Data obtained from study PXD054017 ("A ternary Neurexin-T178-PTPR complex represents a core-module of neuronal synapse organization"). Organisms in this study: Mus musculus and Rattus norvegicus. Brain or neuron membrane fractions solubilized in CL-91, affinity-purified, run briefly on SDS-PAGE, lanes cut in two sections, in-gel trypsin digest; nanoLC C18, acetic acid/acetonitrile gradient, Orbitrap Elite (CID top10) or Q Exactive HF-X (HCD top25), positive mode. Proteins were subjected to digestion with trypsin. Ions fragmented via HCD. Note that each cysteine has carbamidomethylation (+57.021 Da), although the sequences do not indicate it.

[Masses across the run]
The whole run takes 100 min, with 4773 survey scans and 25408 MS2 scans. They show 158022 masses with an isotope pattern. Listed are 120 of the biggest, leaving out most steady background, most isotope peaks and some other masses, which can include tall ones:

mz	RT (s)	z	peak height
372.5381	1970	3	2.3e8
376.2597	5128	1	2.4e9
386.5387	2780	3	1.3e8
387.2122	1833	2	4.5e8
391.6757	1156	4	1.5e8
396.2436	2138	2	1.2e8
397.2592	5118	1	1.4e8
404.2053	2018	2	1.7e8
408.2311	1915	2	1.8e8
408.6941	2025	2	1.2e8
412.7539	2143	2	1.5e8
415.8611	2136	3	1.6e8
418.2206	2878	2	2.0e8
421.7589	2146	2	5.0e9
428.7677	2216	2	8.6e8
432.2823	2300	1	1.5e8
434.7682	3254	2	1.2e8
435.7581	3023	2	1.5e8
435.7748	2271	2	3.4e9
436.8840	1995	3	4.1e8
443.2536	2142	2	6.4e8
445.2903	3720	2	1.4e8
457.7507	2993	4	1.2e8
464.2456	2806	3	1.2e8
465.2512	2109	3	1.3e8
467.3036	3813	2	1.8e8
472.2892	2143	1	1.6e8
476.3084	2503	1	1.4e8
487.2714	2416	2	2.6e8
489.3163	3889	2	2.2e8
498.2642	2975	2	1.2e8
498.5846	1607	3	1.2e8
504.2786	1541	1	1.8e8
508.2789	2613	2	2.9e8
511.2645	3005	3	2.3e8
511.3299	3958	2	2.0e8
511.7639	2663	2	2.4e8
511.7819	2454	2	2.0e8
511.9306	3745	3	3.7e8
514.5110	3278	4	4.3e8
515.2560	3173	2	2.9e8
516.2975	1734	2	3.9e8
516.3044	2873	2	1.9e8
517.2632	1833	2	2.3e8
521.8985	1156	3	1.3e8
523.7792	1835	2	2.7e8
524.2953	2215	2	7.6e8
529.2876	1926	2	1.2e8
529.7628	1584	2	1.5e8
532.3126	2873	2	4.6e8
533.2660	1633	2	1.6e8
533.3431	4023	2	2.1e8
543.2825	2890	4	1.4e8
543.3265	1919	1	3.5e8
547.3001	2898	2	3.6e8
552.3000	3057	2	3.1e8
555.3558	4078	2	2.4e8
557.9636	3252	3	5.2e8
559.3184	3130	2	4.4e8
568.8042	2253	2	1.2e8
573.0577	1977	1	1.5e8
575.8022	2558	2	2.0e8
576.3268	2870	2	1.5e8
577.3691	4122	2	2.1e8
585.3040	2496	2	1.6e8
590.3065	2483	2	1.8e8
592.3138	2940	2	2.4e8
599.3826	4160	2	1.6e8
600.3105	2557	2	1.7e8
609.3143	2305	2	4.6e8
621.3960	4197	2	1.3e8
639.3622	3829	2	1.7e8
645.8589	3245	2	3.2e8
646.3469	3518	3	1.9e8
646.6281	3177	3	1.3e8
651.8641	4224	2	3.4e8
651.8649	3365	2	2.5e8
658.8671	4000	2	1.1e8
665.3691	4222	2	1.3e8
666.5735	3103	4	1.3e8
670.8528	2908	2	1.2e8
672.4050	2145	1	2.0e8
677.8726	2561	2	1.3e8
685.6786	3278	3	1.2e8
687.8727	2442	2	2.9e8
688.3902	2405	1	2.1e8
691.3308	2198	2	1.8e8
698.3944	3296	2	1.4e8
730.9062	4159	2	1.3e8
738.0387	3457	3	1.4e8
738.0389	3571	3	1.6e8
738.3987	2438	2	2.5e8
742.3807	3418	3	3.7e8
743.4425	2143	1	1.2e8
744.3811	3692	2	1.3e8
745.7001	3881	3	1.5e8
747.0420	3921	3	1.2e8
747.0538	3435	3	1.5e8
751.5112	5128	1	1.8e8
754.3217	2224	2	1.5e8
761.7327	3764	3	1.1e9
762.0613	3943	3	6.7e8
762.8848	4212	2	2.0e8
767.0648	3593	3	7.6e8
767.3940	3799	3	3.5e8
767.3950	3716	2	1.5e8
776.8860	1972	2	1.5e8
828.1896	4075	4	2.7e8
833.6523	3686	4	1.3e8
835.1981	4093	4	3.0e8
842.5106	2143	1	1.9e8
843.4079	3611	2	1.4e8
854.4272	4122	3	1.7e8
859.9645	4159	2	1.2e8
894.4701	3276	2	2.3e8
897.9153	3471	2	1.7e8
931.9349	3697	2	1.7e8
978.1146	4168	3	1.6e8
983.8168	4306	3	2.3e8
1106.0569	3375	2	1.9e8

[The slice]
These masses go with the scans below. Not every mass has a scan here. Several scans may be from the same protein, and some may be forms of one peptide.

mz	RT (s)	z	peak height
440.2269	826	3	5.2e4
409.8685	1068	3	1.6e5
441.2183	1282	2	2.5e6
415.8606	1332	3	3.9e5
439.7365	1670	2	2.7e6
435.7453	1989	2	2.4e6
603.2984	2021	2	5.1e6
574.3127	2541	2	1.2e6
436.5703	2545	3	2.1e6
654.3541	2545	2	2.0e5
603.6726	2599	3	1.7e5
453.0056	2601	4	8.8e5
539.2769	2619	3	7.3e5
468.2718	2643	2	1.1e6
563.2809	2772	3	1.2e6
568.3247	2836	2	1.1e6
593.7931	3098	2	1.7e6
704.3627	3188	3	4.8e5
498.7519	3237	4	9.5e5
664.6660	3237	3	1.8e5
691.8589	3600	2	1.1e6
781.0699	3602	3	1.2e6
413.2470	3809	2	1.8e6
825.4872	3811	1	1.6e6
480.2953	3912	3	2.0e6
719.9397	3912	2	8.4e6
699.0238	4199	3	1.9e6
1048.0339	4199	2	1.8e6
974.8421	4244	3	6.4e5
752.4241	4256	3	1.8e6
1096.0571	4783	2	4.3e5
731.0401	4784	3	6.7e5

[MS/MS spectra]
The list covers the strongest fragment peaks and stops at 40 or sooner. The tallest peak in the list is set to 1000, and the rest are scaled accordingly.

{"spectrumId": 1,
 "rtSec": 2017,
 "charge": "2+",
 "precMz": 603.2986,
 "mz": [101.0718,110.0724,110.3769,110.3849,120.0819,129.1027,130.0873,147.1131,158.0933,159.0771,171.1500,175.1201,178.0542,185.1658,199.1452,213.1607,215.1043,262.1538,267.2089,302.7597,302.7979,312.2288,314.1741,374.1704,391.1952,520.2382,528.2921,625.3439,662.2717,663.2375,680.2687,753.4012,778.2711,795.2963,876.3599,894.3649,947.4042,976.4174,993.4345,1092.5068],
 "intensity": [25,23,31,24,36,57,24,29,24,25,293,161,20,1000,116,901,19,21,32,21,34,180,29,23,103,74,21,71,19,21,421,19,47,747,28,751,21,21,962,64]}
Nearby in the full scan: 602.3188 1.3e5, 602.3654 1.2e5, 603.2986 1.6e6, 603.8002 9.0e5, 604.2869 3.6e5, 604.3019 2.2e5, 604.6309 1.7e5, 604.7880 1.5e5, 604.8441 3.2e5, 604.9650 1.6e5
Peak labels: 175.1201 y1 +R, 391.1952 y3 +SE, 520.2382 y4 +E, 680.2687 y5 +C, 795.2963 y6 +D, 894.3649 y7 +V, 993.4345 y8 +V, 1092.5068 y9 +V, 213.1607 b2 +LV, 312.2288 b3 +V, 158.0933 y1-NH3, 374.1704 y3-NH3, 663.2375 y5-NH3, 778.2711 y6-NH3, 876.3599 y7-H2O, 185.1658 a2, 171.1500 internal-VV-CO, 199.1452 internal-VV, 215.1043 internal-VD, 314.1741 internal-VVD
Suggested sequence: LVVVDCESER (almost certain)
Protein: Glutamate receptor 1 (Gria1, P23818, Mus musculus)

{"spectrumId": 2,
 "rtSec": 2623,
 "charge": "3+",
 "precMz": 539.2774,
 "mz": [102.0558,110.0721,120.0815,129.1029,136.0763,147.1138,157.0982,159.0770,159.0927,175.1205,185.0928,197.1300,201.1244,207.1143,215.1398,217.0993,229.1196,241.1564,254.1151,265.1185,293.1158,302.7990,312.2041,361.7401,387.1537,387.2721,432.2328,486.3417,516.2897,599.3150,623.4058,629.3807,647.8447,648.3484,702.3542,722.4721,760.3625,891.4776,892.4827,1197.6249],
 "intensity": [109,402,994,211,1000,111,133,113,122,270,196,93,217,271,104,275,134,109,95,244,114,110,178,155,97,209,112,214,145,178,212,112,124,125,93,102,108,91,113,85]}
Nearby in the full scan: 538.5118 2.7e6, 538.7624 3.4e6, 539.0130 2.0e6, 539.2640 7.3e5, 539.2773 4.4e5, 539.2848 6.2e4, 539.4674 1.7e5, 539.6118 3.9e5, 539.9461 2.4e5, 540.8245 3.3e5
Peak labels: 175.1205 y1 +R, 387.2721 y3 +LV, 486.3417 y4 +V, 623.4058 y5 +H, 312.2041 y5++, 722.4721 y6 +V, 361.7401 y6++, 1197.6249 y11, 599.3150 y11++, 647.8447 y12++ +P, 432.2328 y12+++, 217.0993 b2-H2O, 207.1143 a2, 157.0982 internal-SP-CO, 185.0928 internal-SP, 387.1537 internal-PSSD, 110.0721 imm H, 120.0815 imm F, 648.3484 y12++ isotope
Suggested sequence: FSSPSSDADVHVLVR (almost certain)
Protein: Similar to CG31653-PA, isoform CRA_a (Bltp3b, A6IFS5, Rattus norvegicus)

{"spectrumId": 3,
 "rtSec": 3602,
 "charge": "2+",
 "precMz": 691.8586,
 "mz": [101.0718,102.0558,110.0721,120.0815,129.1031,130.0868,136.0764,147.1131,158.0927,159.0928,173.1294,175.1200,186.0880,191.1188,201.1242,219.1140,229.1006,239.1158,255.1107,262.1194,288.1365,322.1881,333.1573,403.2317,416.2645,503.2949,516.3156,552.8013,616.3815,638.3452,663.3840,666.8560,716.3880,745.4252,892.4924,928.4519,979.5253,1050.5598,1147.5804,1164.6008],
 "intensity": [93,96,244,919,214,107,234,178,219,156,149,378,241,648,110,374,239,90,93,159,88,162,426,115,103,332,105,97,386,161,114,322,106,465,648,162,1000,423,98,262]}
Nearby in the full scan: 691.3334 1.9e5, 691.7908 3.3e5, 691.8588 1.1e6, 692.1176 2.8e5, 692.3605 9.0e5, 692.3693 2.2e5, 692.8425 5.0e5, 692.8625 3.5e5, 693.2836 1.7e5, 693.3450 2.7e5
Peak labels: 175.1200 y1 +R, 416.2645 y3 +QL, 503.2949 y4 +S, 616.3815 y5 +L, 745.4252 y6 +E, 892.4924 y7 +F, 979.5253 y8 +S, 1050.5598 y9 +A, 1164.6008 y10 +N, 219.1140 b2 +AF, 333.1573 b3 +N, 158.0927 y1-NH3, 1147.5804 y10-NH3, 191.1188 a2, 173.1294 internal-LS-CO, 186.0880 internal-NA, 201.1242 internal-LS, 262.1194 internal-FN, 101.0718 imm Q, 102.0558 imm E, 120.0815 imm F
Suggested sequence: AFNASFELSQLR (almost certain)
Protein: Similar to CG31653-PA, isoform CRA_a (Bltp3b, A6IFS5, Rattus norvegicus)

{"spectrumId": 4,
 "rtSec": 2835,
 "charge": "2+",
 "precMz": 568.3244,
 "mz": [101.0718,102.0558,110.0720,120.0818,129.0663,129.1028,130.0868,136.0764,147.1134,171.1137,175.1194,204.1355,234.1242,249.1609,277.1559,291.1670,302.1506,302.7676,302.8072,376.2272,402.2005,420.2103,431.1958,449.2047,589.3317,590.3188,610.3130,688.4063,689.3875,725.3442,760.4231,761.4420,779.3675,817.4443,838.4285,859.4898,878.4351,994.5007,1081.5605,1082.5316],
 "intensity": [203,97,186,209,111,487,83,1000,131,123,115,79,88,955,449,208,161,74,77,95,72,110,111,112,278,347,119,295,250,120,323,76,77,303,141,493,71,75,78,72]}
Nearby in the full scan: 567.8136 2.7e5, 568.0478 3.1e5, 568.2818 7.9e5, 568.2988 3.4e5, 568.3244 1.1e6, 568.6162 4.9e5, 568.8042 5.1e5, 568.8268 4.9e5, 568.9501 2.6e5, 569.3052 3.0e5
Peak labels: 147.1134 y1 +K, 204.1355 y2 +G, 291.1670 y3 +S, 420.2103 y4 +E, 590.3188 y6 +GL, 689.3875 y7 +V, 760.4231 y8 +A, 859.4898 y9 +V, 277.1559 b2 +YI, 376.2272 b3 +V, 129.1028 y1-H2O, 130.0868 y1-NH3, 402.2005 y4-H2O, 249.1609 a2, 171.1137 internal-VA, 102.0558 imm E, 136.0764 imm Y
Suggested sequence: YIVAVGLESGK (almost certain)
Protein: Elongator complex protein 2 (Elp2, Q496Z0, Rattus norvegicus)

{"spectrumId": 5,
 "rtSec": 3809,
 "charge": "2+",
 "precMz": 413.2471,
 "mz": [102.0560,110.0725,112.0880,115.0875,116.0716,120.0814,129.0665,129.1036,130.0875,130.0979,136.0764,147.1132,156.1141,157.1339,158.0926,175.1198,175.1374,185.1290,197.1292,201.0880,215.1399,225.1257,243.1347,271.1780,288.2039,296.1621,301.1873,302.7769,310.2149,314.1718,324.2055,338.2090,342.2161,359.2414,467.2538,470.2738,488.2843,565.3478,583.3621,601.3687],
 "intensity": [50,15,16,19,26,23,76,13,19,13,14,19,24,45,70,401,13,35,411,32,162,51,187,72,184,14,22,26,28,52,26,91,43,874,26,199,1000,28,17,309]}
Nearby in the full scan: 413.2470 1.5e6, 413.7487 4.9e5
Peak labels: 175.1198 y1 +R, 288.2039 y2 +L, 359.2414 y3 +A, 488.2843 y4 +E, 601.3687 y5 +L, 301.1873 y5++, 225.1257 b2 +(pyro)-QI, 338.2090 b3 +L, 467.2538 b4 +E, 158.0926 y1-NH3, 271.1780 y2-NH3, 342.2161 y3-NH3, 470.2738 y4-H2O, 583.3621 y5-H2O, 197.1292 a2, 310.2149 a3, 157.1339 internal-AL-CO, 185.1290 internal-AL, 201.0880 internal-EA, 215.1399 internal-LE-CO, 243.1347 internal-LE, 296.1621 internal-LEA-H2O, 314.1718 internal-LEA, 102.0560 imm E, 112.0880 imm R-NH3
Suggested sequence: (pyro)-QILEALR (almost certain)
Protein: Peripheral plasma membrane protein CASK (Cask, Q62915, Rattus norvegicus)

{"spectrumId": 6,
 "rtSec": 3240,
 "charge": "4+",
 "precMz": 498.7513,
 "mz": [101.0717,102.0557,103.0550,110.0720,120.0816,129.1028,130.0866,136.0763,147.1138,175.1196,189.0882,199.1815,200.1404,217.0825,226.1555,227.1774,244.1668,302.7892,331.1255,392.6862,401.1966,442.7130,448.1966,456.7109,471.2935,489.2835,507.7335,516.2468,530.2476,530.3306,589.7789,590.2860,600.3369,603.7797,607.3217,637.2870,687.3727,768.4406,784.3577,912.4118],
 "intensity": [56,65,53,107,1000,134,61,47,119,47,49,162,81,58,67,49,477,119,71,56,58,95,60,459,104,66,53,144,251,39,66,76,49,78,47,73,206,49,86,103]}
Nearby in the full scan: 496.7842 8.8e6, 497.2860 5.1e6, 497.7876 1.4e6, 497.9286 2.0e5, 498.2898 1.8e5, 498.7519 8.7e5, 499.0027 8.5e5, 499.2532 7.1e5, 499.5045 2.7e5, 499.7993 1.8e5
Peak labels: 147.1138 y1 +K, 244.1668 y2 +P, 471.2935 y4 +NL, 600.3369 y5 +E, 687.3727 y6 +S, 637.2870 b5, 784.3577 b6 +F, 392.6862 b6++, 912.4118 b7 +Q, 456.7109 b7++, 530.2476 b8++ +F, 603.7797 b9++ +F, 129.1028 y1-H2O, 130.0866 y1-NH3, 226.1555 y2-H2O, 448.1966 b7-NH3++, 189.0882 internal-SE-CO, 217.0825 internal-SE, 331.1255 internal-SEN, 101.0717 imm Q, 102.0557 imm E, 110.0720 imm H, 120.0816 imm F
Suggested sequence: FTHNHFQFFVSENLPK (almost certain)
Protein: Protocadherin 9 (Pcdh9, F8VPK8, Mus musculus)

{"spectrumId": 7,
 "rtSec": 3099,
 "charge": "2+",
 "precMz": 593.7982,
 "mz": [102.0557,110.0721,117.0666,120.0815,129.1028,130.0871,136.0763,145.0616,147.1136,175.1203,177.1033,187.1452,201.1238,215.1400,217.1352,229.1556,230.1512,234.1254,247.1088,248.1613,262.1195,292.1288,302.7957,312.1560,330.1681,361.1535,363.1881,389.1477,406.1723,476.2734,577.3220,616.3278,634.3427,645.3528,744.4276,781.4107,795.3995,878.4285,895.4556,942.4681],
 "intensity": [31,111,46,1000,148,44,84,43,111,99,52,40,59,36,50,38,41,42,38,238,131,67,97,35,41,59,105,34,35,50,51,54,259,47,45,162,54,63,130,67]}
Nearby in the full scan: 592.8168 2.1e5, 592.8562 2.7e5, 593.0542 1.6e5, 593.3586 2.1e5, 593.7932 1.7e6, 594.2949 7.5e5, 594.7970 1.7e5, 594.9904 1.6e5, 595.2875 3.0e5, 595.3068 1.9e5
Peak labels: 147.1136 y1 +K, 248.1613 y2 +T, 363.1881 y3 +D, 476.2734 y4 +L, 577.3220 y5 +T, 634.3427 y6 +G, 781.4107 y7 +F, 895.4556 y8 +N, 145.0616 b2 +SG, 292.1288 b3 +F, 406.1723 b4 +N, 129.1028 y1-H2O, 130.0871 y1-NH3, 230.1512 y2-H2O, 616.3278 y6-H2O, 878.4285 y8-NH3, 389.1477 b4-NH3, 117.0666 a2, 187.1452 internal-TL-CO, 215.1400 internal-TL, 234.1254 internal-FN-CO, 262.1195 internal-FN, 312.1560 internal-TLD-H2O, 330.1681 internal-TLD, 120.0815 imm F
Suggested sequence: SGFNFGTLDTK (about even); or SGFNFGTIDTK (about even)
I/L variants: identical fragment masses.
Protein: Nuclear pore complex protein Nup153 (Nup153, E9Q3G8, Mus musculus)

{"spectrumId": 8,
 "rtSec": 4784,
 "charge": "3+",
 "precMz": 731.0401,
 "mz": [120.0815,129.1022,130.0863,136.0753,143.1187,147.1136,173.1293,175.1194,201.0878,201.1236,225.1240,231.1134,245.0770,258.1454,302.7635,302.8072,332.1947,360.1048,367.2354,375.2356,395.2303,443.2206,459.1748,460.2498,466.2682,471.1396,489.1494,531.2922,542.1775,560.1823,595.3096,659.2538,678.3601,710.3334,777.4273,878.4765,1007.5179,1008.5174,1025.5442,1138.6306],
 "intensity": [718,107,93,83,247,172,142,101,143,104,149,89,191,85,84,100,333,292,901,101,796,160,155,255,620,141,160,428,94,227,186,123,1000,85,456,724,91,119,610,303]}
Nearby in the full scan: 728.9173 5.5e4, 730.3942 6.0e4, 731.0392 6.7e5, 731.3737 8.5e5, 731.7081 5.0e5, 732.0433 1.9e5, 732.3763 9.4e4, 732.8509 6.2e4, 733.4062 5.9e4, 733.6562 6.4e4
Peak labels: 147.1136 y1 +K, 332.1947 y3 +GQ, 460.2498 y4 +Q, 531.2922 y5 +A, 678.3601 y6 +F, 777.4273 y7 +V, 878.4765 y8 +T, 1025.5442 y9 +F, 1138.6306 y10 +L, 225.1240 b2 +(pyro)-QL, 395.2303 b4 +GL, 466.2682 b5 +A, 595.3096 b6 +E, 710.3334 b7 +D, 129.1022 y1-H2O, 130.0863 y1-NH3, 258.1454 y2-NH3, 1008.5174 y9-NH3, 367.2354 a4, 173.1293 internal-TV-CO, 201.0878 internal-AE, 201.1236 internal-TV, 245.0770 internal-ED, 360.1048 internal-DED, 459.1748 internal-DEDV, 489.1494 internal-EDED, 120.0815 imm F
Suggested sequence: (pyro)-QLGLAEDEDVLFTVFAQGQK (almost certain)
Protein: Plexin-A1 (Plxna1, A0A8I6AGW9, Rattus norvegicus)

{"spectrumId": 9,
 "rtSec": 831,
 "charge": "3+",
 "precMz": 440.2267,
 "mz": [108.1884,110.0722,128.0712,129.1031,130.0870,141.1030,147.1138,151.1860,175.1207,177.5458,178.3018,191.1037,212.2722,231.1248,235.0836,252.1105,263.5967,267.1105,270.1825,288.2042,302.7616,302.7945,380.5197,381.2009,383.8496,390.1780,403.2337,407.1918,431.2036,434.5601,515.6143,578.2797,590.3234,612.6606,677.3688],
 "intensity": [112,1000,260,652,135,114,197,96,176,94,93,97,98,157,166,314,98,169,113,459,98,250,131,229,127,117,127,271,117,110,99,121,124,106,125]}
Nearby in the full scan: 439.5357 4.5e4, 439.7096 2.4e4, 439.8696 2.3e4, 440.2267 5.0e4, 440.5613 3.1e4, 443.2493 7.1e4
Peak labels: nothing assigned
Suggested sequence: not identified

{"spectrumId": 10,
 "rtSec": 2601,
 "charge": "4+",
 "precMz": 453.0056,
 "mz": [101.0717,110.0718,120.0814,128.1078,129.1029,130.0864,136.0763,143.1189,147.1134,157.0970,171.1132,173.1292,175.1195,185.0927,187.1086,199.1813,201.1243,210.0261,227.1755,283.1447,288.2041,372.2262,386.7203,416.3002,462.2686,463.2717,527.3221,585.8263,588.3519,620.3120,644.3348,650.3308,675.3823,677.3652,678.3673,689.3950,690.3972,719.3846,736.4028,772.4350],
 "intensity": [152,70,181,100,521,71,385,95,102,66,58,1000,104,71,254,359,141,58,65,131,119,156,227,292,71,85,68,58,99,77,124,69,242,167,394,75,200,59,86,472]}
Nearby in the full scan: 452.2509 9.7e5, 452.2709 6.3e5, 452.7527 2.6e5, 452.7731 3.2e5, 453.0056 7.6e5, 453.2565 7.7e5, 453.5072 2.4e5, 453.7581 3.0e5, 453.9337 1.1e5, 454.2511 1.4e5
Peak labels: 147.1134 y1 +K, 416.3002 y3 +LR, 588.3519 y5 +GD, 675.3823 y6 +S, 772.4350 y7 +P, 386.7203 y7++, 585.8263 y11++, 201.1243 b2 +TV, 736.4028 b6, 129.1029 y1-H2O, 130.0864 y1-NH3, 719.3846 b6-NH3, 173.1292 a2, 157.0970 internal-PS-CO, 185.0927 internal-PS, 120.0814 imm F, 136.0763 imm Y
Suggested sequence: TVYFKPSLTPSGDLRK (almost certain)
Protein: Nuclear pore complex protein Nup153 (Nup153, E9Q3G8, Mus musculus)

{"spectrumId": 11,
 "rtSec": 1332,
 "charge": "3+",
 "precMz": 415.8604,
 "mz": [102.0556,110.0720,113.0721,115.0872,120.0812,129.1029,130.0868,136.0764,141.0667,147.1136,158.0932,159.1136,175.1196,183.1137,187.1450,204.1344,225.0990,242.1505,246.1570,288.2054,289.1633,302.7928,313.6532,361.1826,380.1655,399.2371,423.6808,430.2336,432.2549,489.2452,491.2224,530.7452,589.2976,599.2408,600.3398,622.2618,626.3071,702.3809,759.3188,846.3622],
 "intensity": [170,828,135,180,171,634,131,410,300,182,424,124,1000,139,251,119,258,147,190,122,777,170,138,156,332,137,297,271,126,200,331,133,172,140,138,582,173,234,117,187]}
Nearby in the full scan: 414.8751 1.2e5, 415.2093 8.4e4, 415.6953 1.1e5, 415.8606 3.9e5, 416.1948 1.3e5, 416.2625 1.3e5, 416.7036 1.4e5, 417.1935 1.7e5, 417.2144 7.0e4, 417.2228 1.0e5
Peak labels: 175.1196 y1 +R, 289.1633 y2 +N, 491.2224 y4 +SD, 622.2618 y5 +M, 759.3188 y6 +H, 380.1655 y6++, 846.3622 y7 +S, 423.6808 y7++, 530.7452 y9++ +TL, 158.0932 a2, 225.0990 internal-SH, 110.0720 imm H
Suggested sequence: NATLSHMSDNR (almost certain)
Protein: Similar to CG31653-PA, isoform CRA_a (Bltp3b, A6IFS5, Rattus norvegicus)

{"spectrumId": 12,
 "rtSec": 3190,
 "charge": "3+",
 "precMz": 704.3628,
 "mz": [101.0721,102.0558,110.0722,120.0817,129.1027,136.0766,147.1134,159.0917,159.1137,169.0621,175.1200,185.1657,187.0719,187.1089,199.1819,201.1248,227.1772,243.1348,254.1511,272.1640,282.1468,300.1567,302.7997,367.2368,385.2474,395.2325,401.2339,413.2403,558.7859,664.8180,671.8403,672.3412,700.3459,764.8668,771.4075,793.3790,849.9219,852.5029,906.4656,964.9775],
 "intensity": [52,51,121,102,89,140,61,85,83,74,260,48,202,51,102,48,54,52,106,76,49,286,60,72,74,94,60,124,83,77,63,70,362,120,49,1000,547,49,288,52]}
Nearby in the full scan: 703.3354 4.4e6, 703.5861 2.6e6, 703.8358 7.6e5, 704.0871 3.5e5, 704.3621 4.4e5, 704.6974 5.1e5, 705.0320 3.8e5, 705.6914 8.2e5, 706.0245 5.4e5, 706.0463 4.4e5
Peak labels: 175.1200 y1 +R, 401.2339 y6++, 558.7859 y9++ +AED, 671.8403 y11++ +PE, 700.3459 y12++ +G, 764.8668 y13++ +E, 793.3790 y14++ +G, 849.9219 y15++ +L, 906.4656 y16++ +L, 187.0719 b2 +EG, 300.1567 b3 +I, 413.2403 b4 +L, 169.0621 b2-H2O, 282.1468 b3-H2O, 395.2325 b4-H2O, 102.0558 a1, 272.1640 a3, 385.2474 a4, 199.1819 internal-IL-CO, 227.1772 internal-IL, 672.3412 y11++ isotope
Suggested sequence: EGILLGEGPEAEDREEVLR (almost certain)
Protein: Twinkle mtDNA helicase (Twnk, A0ABK0LFN5, Rattus norvegicus)

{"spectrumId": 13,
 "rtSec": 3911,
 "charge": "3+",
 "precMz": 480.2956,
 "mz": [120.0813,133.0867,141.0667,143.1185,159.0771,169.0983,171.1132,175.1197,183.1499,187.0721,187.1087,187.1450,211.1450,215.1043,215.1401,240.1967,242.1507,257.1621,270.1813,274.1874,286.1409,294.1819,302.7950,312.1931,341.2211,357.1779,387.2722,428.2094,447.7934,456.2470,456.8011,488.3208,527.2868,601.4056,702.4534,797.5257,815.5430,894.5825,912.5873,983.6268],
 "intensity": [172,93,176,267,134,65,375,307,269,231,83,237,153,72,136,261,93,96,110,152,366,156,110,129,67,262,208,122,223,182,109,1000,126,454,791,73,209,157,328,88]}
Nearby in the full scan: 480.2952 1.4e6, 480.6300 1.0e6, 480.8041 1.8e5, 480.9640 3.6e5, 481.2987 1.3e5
Peak labels: 175.1197 y1 +R, 274.1874 y2 +V, 387.2722 y3 +L, 488.3208 y4 +T, 601.4056 y5 +I, 702.4534 y6 +T, 815.5430 y7 +L, 912.5873 y8 +P, 456.8011 y8++, 983.6268 y9 +A, 187.0721 b2 +AD, 286.1409 b3 +V, 357.1779 b4 +A, 456.2470 b5 +V, 527.2868 b6 +A, 257.1621 y2-NH3, 797.5257 y7-H2O, 894.5825 y8-H2O, 447.7934 y8-H2O++, 159.0771 a2, 143.1185 internal-VA-CO, 169.0983 internal-AP, 171.1132 internal-VA, 183.1499 internal-PL-CO, 187.1087 internal-DV-CO, 187.1450 internal-LT-CO, 211.1450 internal-PL, 215.1043 internal-DV, 215.1401 internal-LT, 242.1507 internal-AVA, 270.1813 internal-VAV, 294.1819 internal-PLT-H2O, 312.1931 internal-PLT, 341.2211 internal-VAVA
Suggested sequence: ADVAVAPLTITLVR (almost certain)
Protein: Glutamate receptor 1 (Gria1, P23818, Mus musculus)

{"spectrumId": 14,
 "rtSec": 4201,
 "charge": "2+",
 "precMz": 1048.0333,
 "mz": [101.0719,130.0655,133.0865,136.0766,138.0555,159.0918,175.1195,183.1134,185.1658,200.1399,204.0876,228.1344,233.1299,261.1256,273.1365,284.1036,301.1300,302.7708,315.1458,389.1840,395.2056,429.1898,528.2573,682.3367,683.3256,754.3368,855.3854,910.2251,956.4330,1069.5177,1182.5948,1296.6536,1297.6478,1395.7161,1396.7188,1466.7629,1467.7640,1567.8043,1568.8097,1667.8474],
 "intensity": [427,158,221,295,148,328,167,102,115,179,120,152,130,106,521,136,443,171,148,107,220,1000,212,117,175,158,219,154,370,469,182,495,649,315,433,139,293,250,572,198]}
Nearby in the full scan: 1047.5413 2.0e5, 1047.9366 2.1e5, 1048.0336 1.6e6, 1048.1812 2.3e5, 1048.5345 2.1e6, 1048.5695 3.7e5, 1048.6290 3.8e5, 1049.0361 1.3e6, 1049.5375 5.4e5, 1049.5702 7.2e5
Peak labels: 175.1195 y1 +R, 395.2056 y3 +GY, 754.3368 y6 +TEE, 855.3854 y7 +T, 956.4330 y8 +T, 1069.5177 y9 +L, 1182.5948 y10 +I, 1296.6536 y11 +N, 1395.7161 y12 +V, 1466.7629 y13 +A, 1567.8043 y14 +T, 301.1300 b2 +NW, 429.1898 b3 +Q, 528.2573 b4 +V, 284.1036 b2-NH3, 682.3367 b6-H2O, 273.1365 a2, 200.1399 internal-QV-CO, 228.1344 internal-QV, 315.1458 internal-WQ, 101.0719 imm Q, 136.0766 imm Y, 159.0918 imm W, 1297.6478 y11 isotope, 1396.7188 y12 isotope
Suggested sequence: NWQVTAVNILTTTEEGYR (almost certain)
Protein: Glutamate receptor 1 (Gria1, P23818, Mus musculus)

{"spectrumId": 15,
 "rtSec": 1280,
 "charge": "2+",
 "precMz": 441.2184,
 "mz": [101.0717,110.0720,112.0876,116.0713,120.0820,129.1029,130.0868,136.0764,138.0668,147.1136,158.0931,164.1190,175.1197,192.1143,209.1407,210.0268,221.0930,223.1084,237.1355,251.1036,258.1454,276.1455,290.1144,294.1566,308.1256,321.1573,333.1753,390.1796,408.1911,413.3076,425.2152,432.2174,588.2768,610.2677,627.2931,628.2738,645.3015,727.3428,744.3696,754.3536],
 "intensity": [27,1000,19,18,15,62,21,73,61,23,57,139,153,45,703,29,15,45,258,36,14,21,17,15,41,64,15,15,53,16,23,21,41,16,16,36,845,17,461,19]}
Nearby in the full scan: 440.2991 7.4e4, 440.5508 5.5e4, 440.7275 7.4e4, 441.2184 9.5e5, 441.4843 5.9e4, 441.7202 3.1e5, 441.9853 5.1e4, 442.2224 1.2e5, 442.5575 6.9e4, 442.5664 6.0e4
Peak labels: 175.1197 y1 +R, 425.2152 y3 +SY, 588.2768 y4 +Y, 645.3015 y5 +G, 744.3696 y6 +V, 237.1355 b2 +HV, 294.1566 b3 +G, 158.0931 y1-NH3, 321.1573 y2-NH3, 408.1911 y3-NH3, 627.2931 y5-H2O, 628.2738 y5-NH3, 727.3428 y6-NH3, 276.1455 b3-H2O, 209.1407 a2, 432.2174 precursor-H2O++, 221.0930 internal-GY, 223.1084 internal-YS-CO, 251.1036 internal-YS, 290.1144 internal-GYS-H2O, 308.1256 internal-GYS, 110.0720 imm H, 112.0876 imm R-NH3, 136.0764 imm Y
Suggested sequence: HVGYSYR (almost certain)
Protein: Glutamate receptor 1 (Gria1, P23818, Mus musculus)

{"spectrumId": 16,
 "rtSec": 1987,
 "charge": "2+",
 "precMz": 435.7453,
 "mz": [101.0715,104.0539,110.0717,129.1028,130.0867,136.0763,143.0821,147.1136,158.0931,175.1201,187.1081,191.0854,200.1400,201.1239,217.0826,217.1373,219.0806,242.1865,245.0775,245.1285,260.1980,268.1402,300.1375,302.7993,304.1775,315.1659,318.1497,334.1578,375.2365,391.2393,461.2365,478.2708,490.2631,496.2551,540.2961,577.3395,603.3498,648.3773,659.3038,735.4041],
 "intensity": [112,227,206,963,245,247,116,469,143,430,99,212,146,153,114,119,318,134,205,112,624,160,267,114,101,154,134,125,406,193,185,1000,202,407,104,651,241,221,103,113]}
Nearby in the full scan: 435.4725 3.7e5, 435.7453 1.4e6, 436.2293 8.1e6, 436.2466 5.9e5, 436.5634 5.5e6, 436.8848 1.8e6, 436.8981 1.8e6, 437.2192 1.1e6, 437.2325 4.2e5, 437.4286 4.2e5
Peak labels: 175.1201 y1 +R, 375.2365 y3 +IS, 490.2631 y4 +D, 603.3498 y5 +I, 268.1402 b2 +(pyro)-QR, 496.2551 b4 +ID, 158.0931 y1-NH3, 245.1285 y2-NH3, 101.0715 imm Q
Suggested sequence: (pyro)-QRIDISR (almost certain)
Protein: Glutamate receptor 1 (Gria1, P23818, Mus musculus)
Likely co-fragmented peptide: AKDEQSAVSMLK, 3+, precursor 436.23. Ions: 147.1136 y1, 200.1400 b2, 260.1980 y2, 315.1659 b3, 391.2393 y3, 478.2708 y4, 577.3395 y5, 648.3773 y6, 659.3038 b6

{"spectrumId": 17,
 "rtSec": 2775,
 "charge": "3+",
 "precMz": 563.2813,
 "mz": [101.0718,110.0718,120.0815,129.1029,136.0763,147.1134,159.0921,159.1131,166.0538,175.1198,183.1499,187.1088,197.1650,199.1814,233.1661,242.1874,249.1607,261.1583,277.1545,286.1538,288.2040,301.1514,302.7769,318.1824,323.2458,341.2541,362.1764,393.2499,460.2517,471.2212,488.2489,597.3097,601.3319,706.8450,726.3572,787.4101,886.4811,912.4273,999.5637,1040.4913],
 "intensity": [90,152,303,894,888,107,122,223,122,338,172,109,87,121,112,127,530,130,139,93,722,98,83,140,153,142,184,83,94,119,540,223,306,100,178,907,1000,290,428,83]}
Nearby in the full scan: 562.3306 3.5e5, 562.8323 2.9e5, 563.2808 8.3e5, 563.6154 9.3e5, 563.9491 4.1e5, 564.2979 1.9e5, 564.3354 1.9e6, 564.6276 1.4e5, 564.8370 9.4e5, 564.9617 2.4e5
Peak labels: 175.1198 y1 +R, 288.2040 y2 +L, 460.2517 y4 +GD, 597.3097 y5 +H, 726.3572 y6 +E, 912.4273 y7 +W, 1040.4913 y8 +Q, 277.1545 b2 +IY, 249.1607 a2, 301.1514 internal-SVN, 101.0718 imm Q, 110.0718 imm H, 136.0763 imm Y, 159.0921 imm W
Suggested sequence: IYSVNAQWEHGDLR (almost certain)
Protein: Similar to CG31653-PA, isoform CRA_a (Bltp3b, A6IFS5, Rattus norvegicus)

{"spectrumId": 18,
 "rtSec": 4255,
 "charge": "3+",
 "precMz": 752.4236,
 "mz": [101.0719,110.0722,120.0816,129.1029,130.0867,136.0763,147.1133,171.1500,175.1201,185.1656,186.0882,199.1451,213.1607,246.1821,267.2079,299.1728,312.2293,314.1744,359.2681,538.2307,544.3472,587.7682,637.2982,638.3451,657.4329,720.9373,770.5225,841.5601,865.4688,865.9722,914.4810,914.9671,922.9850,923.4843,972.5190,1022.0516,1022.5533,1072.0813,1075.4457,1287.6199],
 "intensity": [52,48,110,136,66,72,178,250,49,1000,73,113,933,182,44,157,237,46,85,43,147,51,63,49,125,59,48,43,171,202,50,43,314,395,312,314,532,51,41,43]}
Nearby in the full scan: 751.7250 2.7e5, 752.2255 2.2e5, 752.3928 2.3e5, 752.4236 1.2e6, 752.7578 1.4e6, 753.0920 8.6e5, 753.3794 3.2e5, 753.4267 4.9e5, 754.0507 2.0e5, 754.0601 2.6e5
Peak labels: 147.1133 y1 +K, 246.1821 y2 +V, 359.2681 y3 +I, 544.3472 y5 +GQ, 657.4329 y6 +L, 770.5225 y7 +I, 841.5601 y8 +A, 720.9373 y13++, 865.4688 y15++ +CE, 922.9850 y16++ +D, 972.5190 y17++ +V, 1022.0516 y18++ +V, 213.1607 b2 +LV, 312.2293 b3 +V, 129.1029 y1-H2O, 130.0867 y1-NH3, 185.1656 a2, 171.1500 internal-VV-CO, 186.0882 internal-NA, 199.1451 internal-VV, 299.1728 internal-LNA, 314.1744 internal-VVD, 101.0719 imm Q, 865.9722 y15++ isotope, 923.4843 y16++ isotope, 1022.5533 y18++ isotope
Suggested sequence: LVVVDCESERLNAILGQIVK (almost certain)
Protein: Glutamate receptor 1 (Gria1, P23818, Mus musculus)

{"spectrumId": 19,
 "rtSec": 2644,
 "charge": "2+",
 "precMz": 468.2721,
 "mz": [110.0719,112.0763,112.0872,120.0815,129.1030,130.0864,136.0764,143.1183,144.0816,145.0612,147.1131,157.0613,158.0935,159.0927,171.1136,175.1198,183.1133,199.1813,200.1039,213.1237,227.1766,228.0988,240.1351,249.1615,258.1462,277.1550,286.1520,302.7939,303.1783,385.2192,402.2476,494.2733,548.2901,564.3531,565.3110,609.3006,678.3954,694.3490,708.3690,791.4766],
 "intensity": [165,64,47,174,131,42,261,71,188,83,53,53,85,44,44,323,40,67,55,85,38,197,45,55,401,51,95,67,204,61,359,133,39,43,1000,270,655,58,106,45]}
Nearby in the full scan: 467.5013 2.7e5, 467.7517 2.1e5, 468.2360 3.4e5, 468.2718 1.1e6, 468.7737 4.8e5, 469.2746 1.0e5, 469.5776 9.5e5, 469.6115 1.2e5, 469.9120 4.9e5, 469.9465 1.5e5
Peak labels: 175.1198 y1 +R, 303.1783 y3 +GA, 402.2476 y4 +V, 565.3110 y5 +Y, 678.3954 y6 +L, 791.4766 y7 +L, 145.0612 b2 +SG, 258.1462 b3 +L, 158.0935 y1-NH3, 286.1520 y3-NH3, 385.2192 y4-NH3, 548.2901 y5-NH3, 240.1351 b3-H2O, 143.1183 internal-GL-CO, 171.1136 internal-GL, 199.1813 internal-LL-CO, 227.1766 internal-LL, 249.1615 internal-LY-CO, 277.1550 internal-LY, 112.0872 imm R-NH3, 136.0764 imm Y
Suggested sequence: SGLLYVGAR (almost certain)
Protein: Semaphorin-4C (Sema4c, Q64151, Mus musculus)

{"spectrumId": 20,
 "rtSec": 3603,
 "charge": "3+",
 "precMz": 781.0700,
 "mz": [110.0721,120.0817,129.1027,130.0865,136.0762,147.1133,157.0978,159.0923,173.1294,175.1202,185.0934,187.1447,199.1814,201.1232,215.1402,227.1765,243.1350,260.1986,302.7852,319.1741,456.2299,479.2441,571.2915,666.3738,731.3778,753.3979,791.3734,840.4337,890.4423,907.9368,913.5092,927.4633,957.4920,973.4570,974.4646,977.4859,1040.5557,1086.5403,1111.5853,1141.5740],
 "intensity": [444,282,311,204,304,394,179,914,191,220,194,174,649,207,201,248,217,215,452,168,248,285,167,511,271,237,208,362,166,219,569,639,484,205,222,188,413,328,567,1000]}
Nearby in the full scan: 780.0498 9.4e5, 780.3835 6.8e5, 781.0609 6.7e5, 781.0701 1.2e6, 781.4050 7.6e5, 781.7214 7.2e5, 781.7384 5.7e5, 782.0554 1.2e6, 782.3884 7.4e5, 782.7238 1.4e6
Peak labels: 175.1202 y1 +R, 319.1741 y3 +SG, 456.2299 y4 +H, 666.3738 y6 +PI, 753.3979 y7 +S, 840.4337 y8 +S, 927.4633 y9 +S, 1040.5557 y10 +L, 1111.5853 y11 +A, 977.4859 y19++, 201.1232 b2 +LS, 173.1294 a2, 110.0721 imm H, 159.0923 imm W
Suggested sequence: LSWGTENLDNVALSSSPIHSGR as its M+1 isotope (highly likely)

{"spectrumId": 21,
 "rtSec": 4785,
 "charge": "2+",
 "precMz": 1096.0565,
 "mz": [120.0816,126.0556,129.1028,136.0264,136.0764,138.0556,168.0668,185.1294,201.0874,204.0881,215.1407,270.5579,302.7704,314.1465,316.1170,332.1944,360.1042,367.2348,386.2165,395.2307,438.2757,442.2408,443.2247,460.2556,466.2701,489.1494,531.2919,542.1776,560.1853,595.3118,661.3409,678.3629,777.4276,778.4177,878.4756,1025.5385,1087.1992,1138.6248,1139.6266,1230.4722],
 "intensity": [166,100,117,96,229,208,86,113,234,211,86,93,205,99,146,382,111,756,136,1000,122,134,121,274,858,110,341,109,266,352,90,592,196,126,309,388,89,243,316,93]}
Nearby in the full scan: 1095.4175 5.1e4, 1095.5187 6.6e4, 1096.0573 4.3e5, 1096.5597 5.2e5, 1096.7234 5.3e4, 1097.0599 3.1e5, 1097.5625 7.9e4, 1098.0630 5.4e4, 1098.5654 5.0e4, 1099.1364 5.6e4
The same neutral mass as scan 8, at another charge and at about the same time. Shared peaks include scan 8's y3, y4, y5, y6, y7, y8, y9 and y10.
Peak labels: 332.1944 y3 +GQK, 460.2556 y4 +Q, 531.2919 y5 +A, 678.3629 y6 +F, 777.4276 y7 +V, 878.4756 y8 +T, 1025.5385 y9 +F, 1138.6248 y10 +L, 395.2307 b4, 466.2701 b5 +A, 595.3118 b6 +E, 129.1028 y1-H2O, 442.2408 y4-H2O, 443.2247 y4-NH3, 661.3409 y6-NH3, 367.2348 a4, 438.2757 a5, 185.1294 internal-LA, 201.0874 internal-AE, 314.1465 internal-QGQ, 316.1170 internal-AED, 360.1042 internal-DED, 489.1494 internal-EDED, 120.0816 imm F, 1139.6266 y10 isotope
Suggested sequence: (pyro)-QLGLAEDEDVLFTVFAQGQK (almost certain)
Protein: Plexin-A1 (Plxna1, A0A8I6AGW9, Rattus norvegicus)

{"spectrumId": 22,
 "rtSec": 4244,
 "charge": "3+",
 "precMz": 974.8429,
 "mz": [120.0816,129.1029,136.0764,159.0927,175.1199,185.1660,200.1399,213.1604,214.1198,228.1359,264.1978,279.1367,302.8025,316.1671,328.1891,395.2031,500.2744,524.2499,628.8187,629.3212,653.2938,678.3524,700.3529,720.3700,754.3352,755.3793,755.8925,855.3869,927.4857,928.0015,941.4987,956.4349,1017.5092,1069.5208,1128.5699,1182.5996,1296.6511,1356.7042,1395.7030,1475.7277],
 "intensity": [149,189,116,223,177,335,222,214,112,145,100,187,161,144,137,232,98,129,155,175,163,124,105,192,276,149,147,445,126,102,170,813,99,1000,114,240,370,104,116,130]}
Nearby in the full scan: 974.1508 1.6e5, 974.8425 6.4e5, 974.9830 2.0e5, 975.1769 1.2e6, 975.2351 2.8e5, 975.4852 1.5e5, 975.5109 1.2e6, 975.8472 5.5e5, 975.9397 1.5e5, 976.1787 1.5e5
Against scan 14, the neutral mass is about 827.45 Da heavier. Recurring here: that scan's y3, y6, y7, y8, y9, y10, y11 and y12. Moved by the same mass: scan 14's b2 to 1128.5699 (b10 here).
Peak labels: 175.1199 y1 +R, 395.2031 y3 +GY, 524.2499 y4 +E, 653.2938 y5 +E, 754.3352 y6 +T, 855.3869 y7 +T, 956.4349 y8 +T, 1069.5208 y9 +L, 1182.5996 y10 +I, 1296.6511 y11 +N, 1395.7030 y12 +V, 213.1604 b2 +VL, 328.1891 b3 +D, 500.2744 b5 +TA, 700.3529 b7 +AE, 1128.5699 b10 +KNW, 628.8187 b11++ +Q, 678.3524 b12++ +V, 927.4857 b17++, 720.3700 b13-NH3++, 755.3793 b14-H2O++, 755.8925 b14-NH3++, 185.1660 a2, 200.1399 internal-QV-CO, 214.1198 internal-VN, 228.1359 internal-QV, 136.0764 imm Y, 159.0927 imm W, 629.3212 b11++ isotope
Suggested sequence: VLDTAAEKNWQVTAVNILTTTEEGYR (highly likely)
Protein: Glutamate receptor 1 (Gria1, P23818, Mus musculus)

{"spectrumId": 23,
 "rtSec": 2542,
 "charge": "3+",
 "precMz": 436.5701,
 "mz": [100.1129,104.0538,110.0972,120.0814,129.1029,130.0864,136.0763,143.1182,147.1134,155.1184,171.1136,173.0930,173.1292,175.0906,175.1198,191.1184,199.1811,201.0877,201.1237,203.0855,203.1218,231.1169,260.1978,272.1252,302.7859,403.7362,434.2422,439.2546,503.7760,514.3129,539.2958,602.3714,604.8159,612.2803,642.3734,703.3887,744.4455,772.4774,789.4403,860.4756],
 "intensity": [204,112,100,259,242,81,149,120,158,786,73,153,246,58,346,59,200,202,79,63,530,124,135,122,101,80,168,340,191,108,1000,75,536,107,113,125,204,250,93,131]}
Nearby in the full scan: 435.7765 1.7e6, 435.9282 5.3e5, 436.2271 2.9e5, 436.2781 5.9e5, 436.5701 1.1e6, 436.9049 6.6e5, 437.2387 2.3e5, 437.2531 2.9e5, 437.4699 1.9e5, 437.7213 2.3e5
Peak labels: 175.1198 y1 +R, 403.7362 y6++, 439.2546 y7++ +A, 503.7760 y8++ +E, 539.2958 y9++ +A, 604.8159 y10++ +M, 231.1169 b2 +VM, 514.3129 y4-NH3, 642.3734 y5-NH3, 789.4403 y6-NH3, 860.4756 y7-NH3, 203.1218 a2, 173.0930 internal-AE-CO, 173.1292 internal-SL-CO, 175.0906 internal-MA-CO, 201.0877 internal-AE, 201.1237 internal-SL, 203.0855 internal-MA, 272.1252 internal-AEA, 104.0538 imm M, 120.0814 imm F
Suggested sequence: VMAEAFQSLRR (almost certain)
Protein: Glutamate receptor 1 (Gria1, P23818, Mus musculus)

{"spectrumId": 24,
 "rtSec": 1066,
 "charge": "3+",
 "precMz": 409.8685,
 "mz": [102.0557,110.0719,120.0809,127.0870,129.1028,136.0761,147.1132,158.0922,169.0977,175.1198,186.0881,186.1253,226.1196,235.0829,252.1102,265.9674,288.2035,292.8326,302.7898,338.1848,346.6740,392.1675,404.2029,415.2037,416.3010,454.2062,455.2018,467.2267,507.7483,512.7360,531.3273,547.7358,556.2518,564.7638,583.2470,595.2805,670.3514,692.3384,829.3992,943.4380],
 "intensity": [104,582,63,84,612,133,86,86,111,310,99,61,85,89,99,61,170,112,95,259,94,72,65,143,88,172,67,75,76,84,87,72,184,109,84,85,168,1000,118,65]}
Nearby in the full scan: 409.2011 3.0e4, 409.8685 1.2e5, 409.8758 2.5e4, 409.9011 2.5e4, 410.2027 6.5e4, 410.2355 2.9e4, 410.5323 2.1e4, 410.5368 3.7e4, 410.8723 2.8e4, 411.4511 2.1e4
Peak labels: 175.1198 y1 +R, 338.1848 y2 +Y, 467.2267 y3 +E, 595.2805 y4 +Q, 692.3384 y5 +P, 346.6740 y5++, 829.3992 y6 +H, 415.2037 y6++, 943.4380 y7 +N, 507.7483 y8++ +A, 564.7638 y9++ +N, 158.0922 y1-NH3, 556.2518 y9-NH3++, 186.1253 a2, 186.0881 internal-NA, 226.1196 internal-PQ, 252.1102 internal-NH, 102.0557 imm E, 110.0719 imm H, 136.0761 imm Y
Suggested sequence: VNANHPQEYR (almost certain)
Protein: Interleukin-6 receptor subunit beta (Il6st, P40190, Rattus norvegicus)

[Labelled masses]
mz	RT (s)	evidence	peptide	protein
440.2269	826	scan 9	not assigned	-
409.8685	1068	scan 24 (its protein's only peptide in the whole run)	VNANHPQEYR	Il6st (rests on one peptide)
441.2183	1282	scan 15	HVGYSYR	Gria1
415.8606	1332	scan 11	NATLSHMSDNR	Bltp3b
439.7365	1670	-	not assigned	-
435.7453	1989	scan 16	(pyro)-QRIDISR	Gria1
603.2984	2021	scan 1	LVVVDCESER	Gria1
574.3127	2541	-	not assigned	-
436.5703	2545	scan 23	VMAEAFQSLRR	Gria1
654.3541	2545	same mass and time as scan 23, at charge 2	VMAEAFQSLRR	Gria1
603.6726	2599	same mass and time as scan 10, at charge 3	TVYFKPSLTPSGDLRK	Nup153
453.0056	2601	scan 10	TVYFKPSLTPSGDLRK	Nup153
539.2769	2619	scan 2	FSSPSSDADVHVLVR	Bltp3b
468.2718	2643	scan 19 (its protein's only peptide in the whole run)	SGLLYVGAR	Sema4c (rests on one peptide)
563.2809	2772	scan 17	IYSVNAQWEHGDLR	Bltp3b
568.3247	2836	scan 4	YIVAVGLESGK	Elp2
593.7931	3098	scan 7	SGFNFGTLDTK (I or L uncertain)	Nup153
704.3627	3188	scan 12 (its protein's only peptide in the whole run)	EGILLGEGPEAEDREEVLR	Twnk (rests on one peptide)
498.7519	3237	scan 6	FTHNHFQFFVSENLPK	Pcdh9
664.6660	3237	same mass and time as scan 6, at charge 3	FTHNHFQFFVSENLPK	Pcdh9
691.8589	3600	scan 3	AFNASFELSQLR	Bltp3b
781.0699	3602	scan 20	LSWGTENLDNVALSSSPIHSGR as its M+1 isotope	-
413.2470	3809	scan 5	(pyro)-QILEALR	Cask
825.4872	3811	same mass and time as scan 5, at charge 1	(pyro)-QILEALR	Cask
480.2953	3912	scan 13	ADVAVAPLTITLVR	Gria1
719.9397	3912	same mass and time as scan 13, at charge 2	ADVAVAPLTITLVR	Gria1
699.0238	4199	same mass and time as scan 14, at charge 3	NWQVTAVNILTTTEEGYR	Gria1
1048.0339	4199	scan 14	NWQVTAVNILTTTEEGYR	Gria1
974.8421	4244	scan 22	VLDTAAEKNWQVTAVNILTTTEEGYR	Gria1
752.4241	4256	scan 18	LVVVDCESERLNAILGQIVK	Gria1
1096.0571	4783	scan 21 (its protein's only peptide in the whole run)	(pyro)-QLGLAEDEDVLFTVFAQGQK	Plxna1 (rests on one peptide)
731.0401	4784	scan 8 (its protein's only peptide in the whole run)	(pyro)-QLGLAEDEDVLFTVFAQGQK	Plxna1 (rests on one peptide)

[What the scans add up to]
- Scans 1, 13, 14, 15, 16, 18, 22 and 23: 8 peptides of Glutamate receptor 1 (Gria1, P23818, Mus musculus). These scans cover residues 161-186, 199-218, 299-316, 449-455 and 486-499 of its 907 residues.
- Scans 2, 3, 11 and 17: 4 peptides of Similar to CG31653-PA, isoform CRA_a (Bltp3b, A6IFS5, Rattus norvegicus). These scans cover residues 140-165, 795-809 and 921-931 of its 1467 residues.
- Scans 7 and 10: 2 peptides of Nuclear pore complex protein Nup153 (Nup153, E9Q3G8, Mus musculus). These scans cover residues 381-396 and 1035-1045 of its 1462 residues.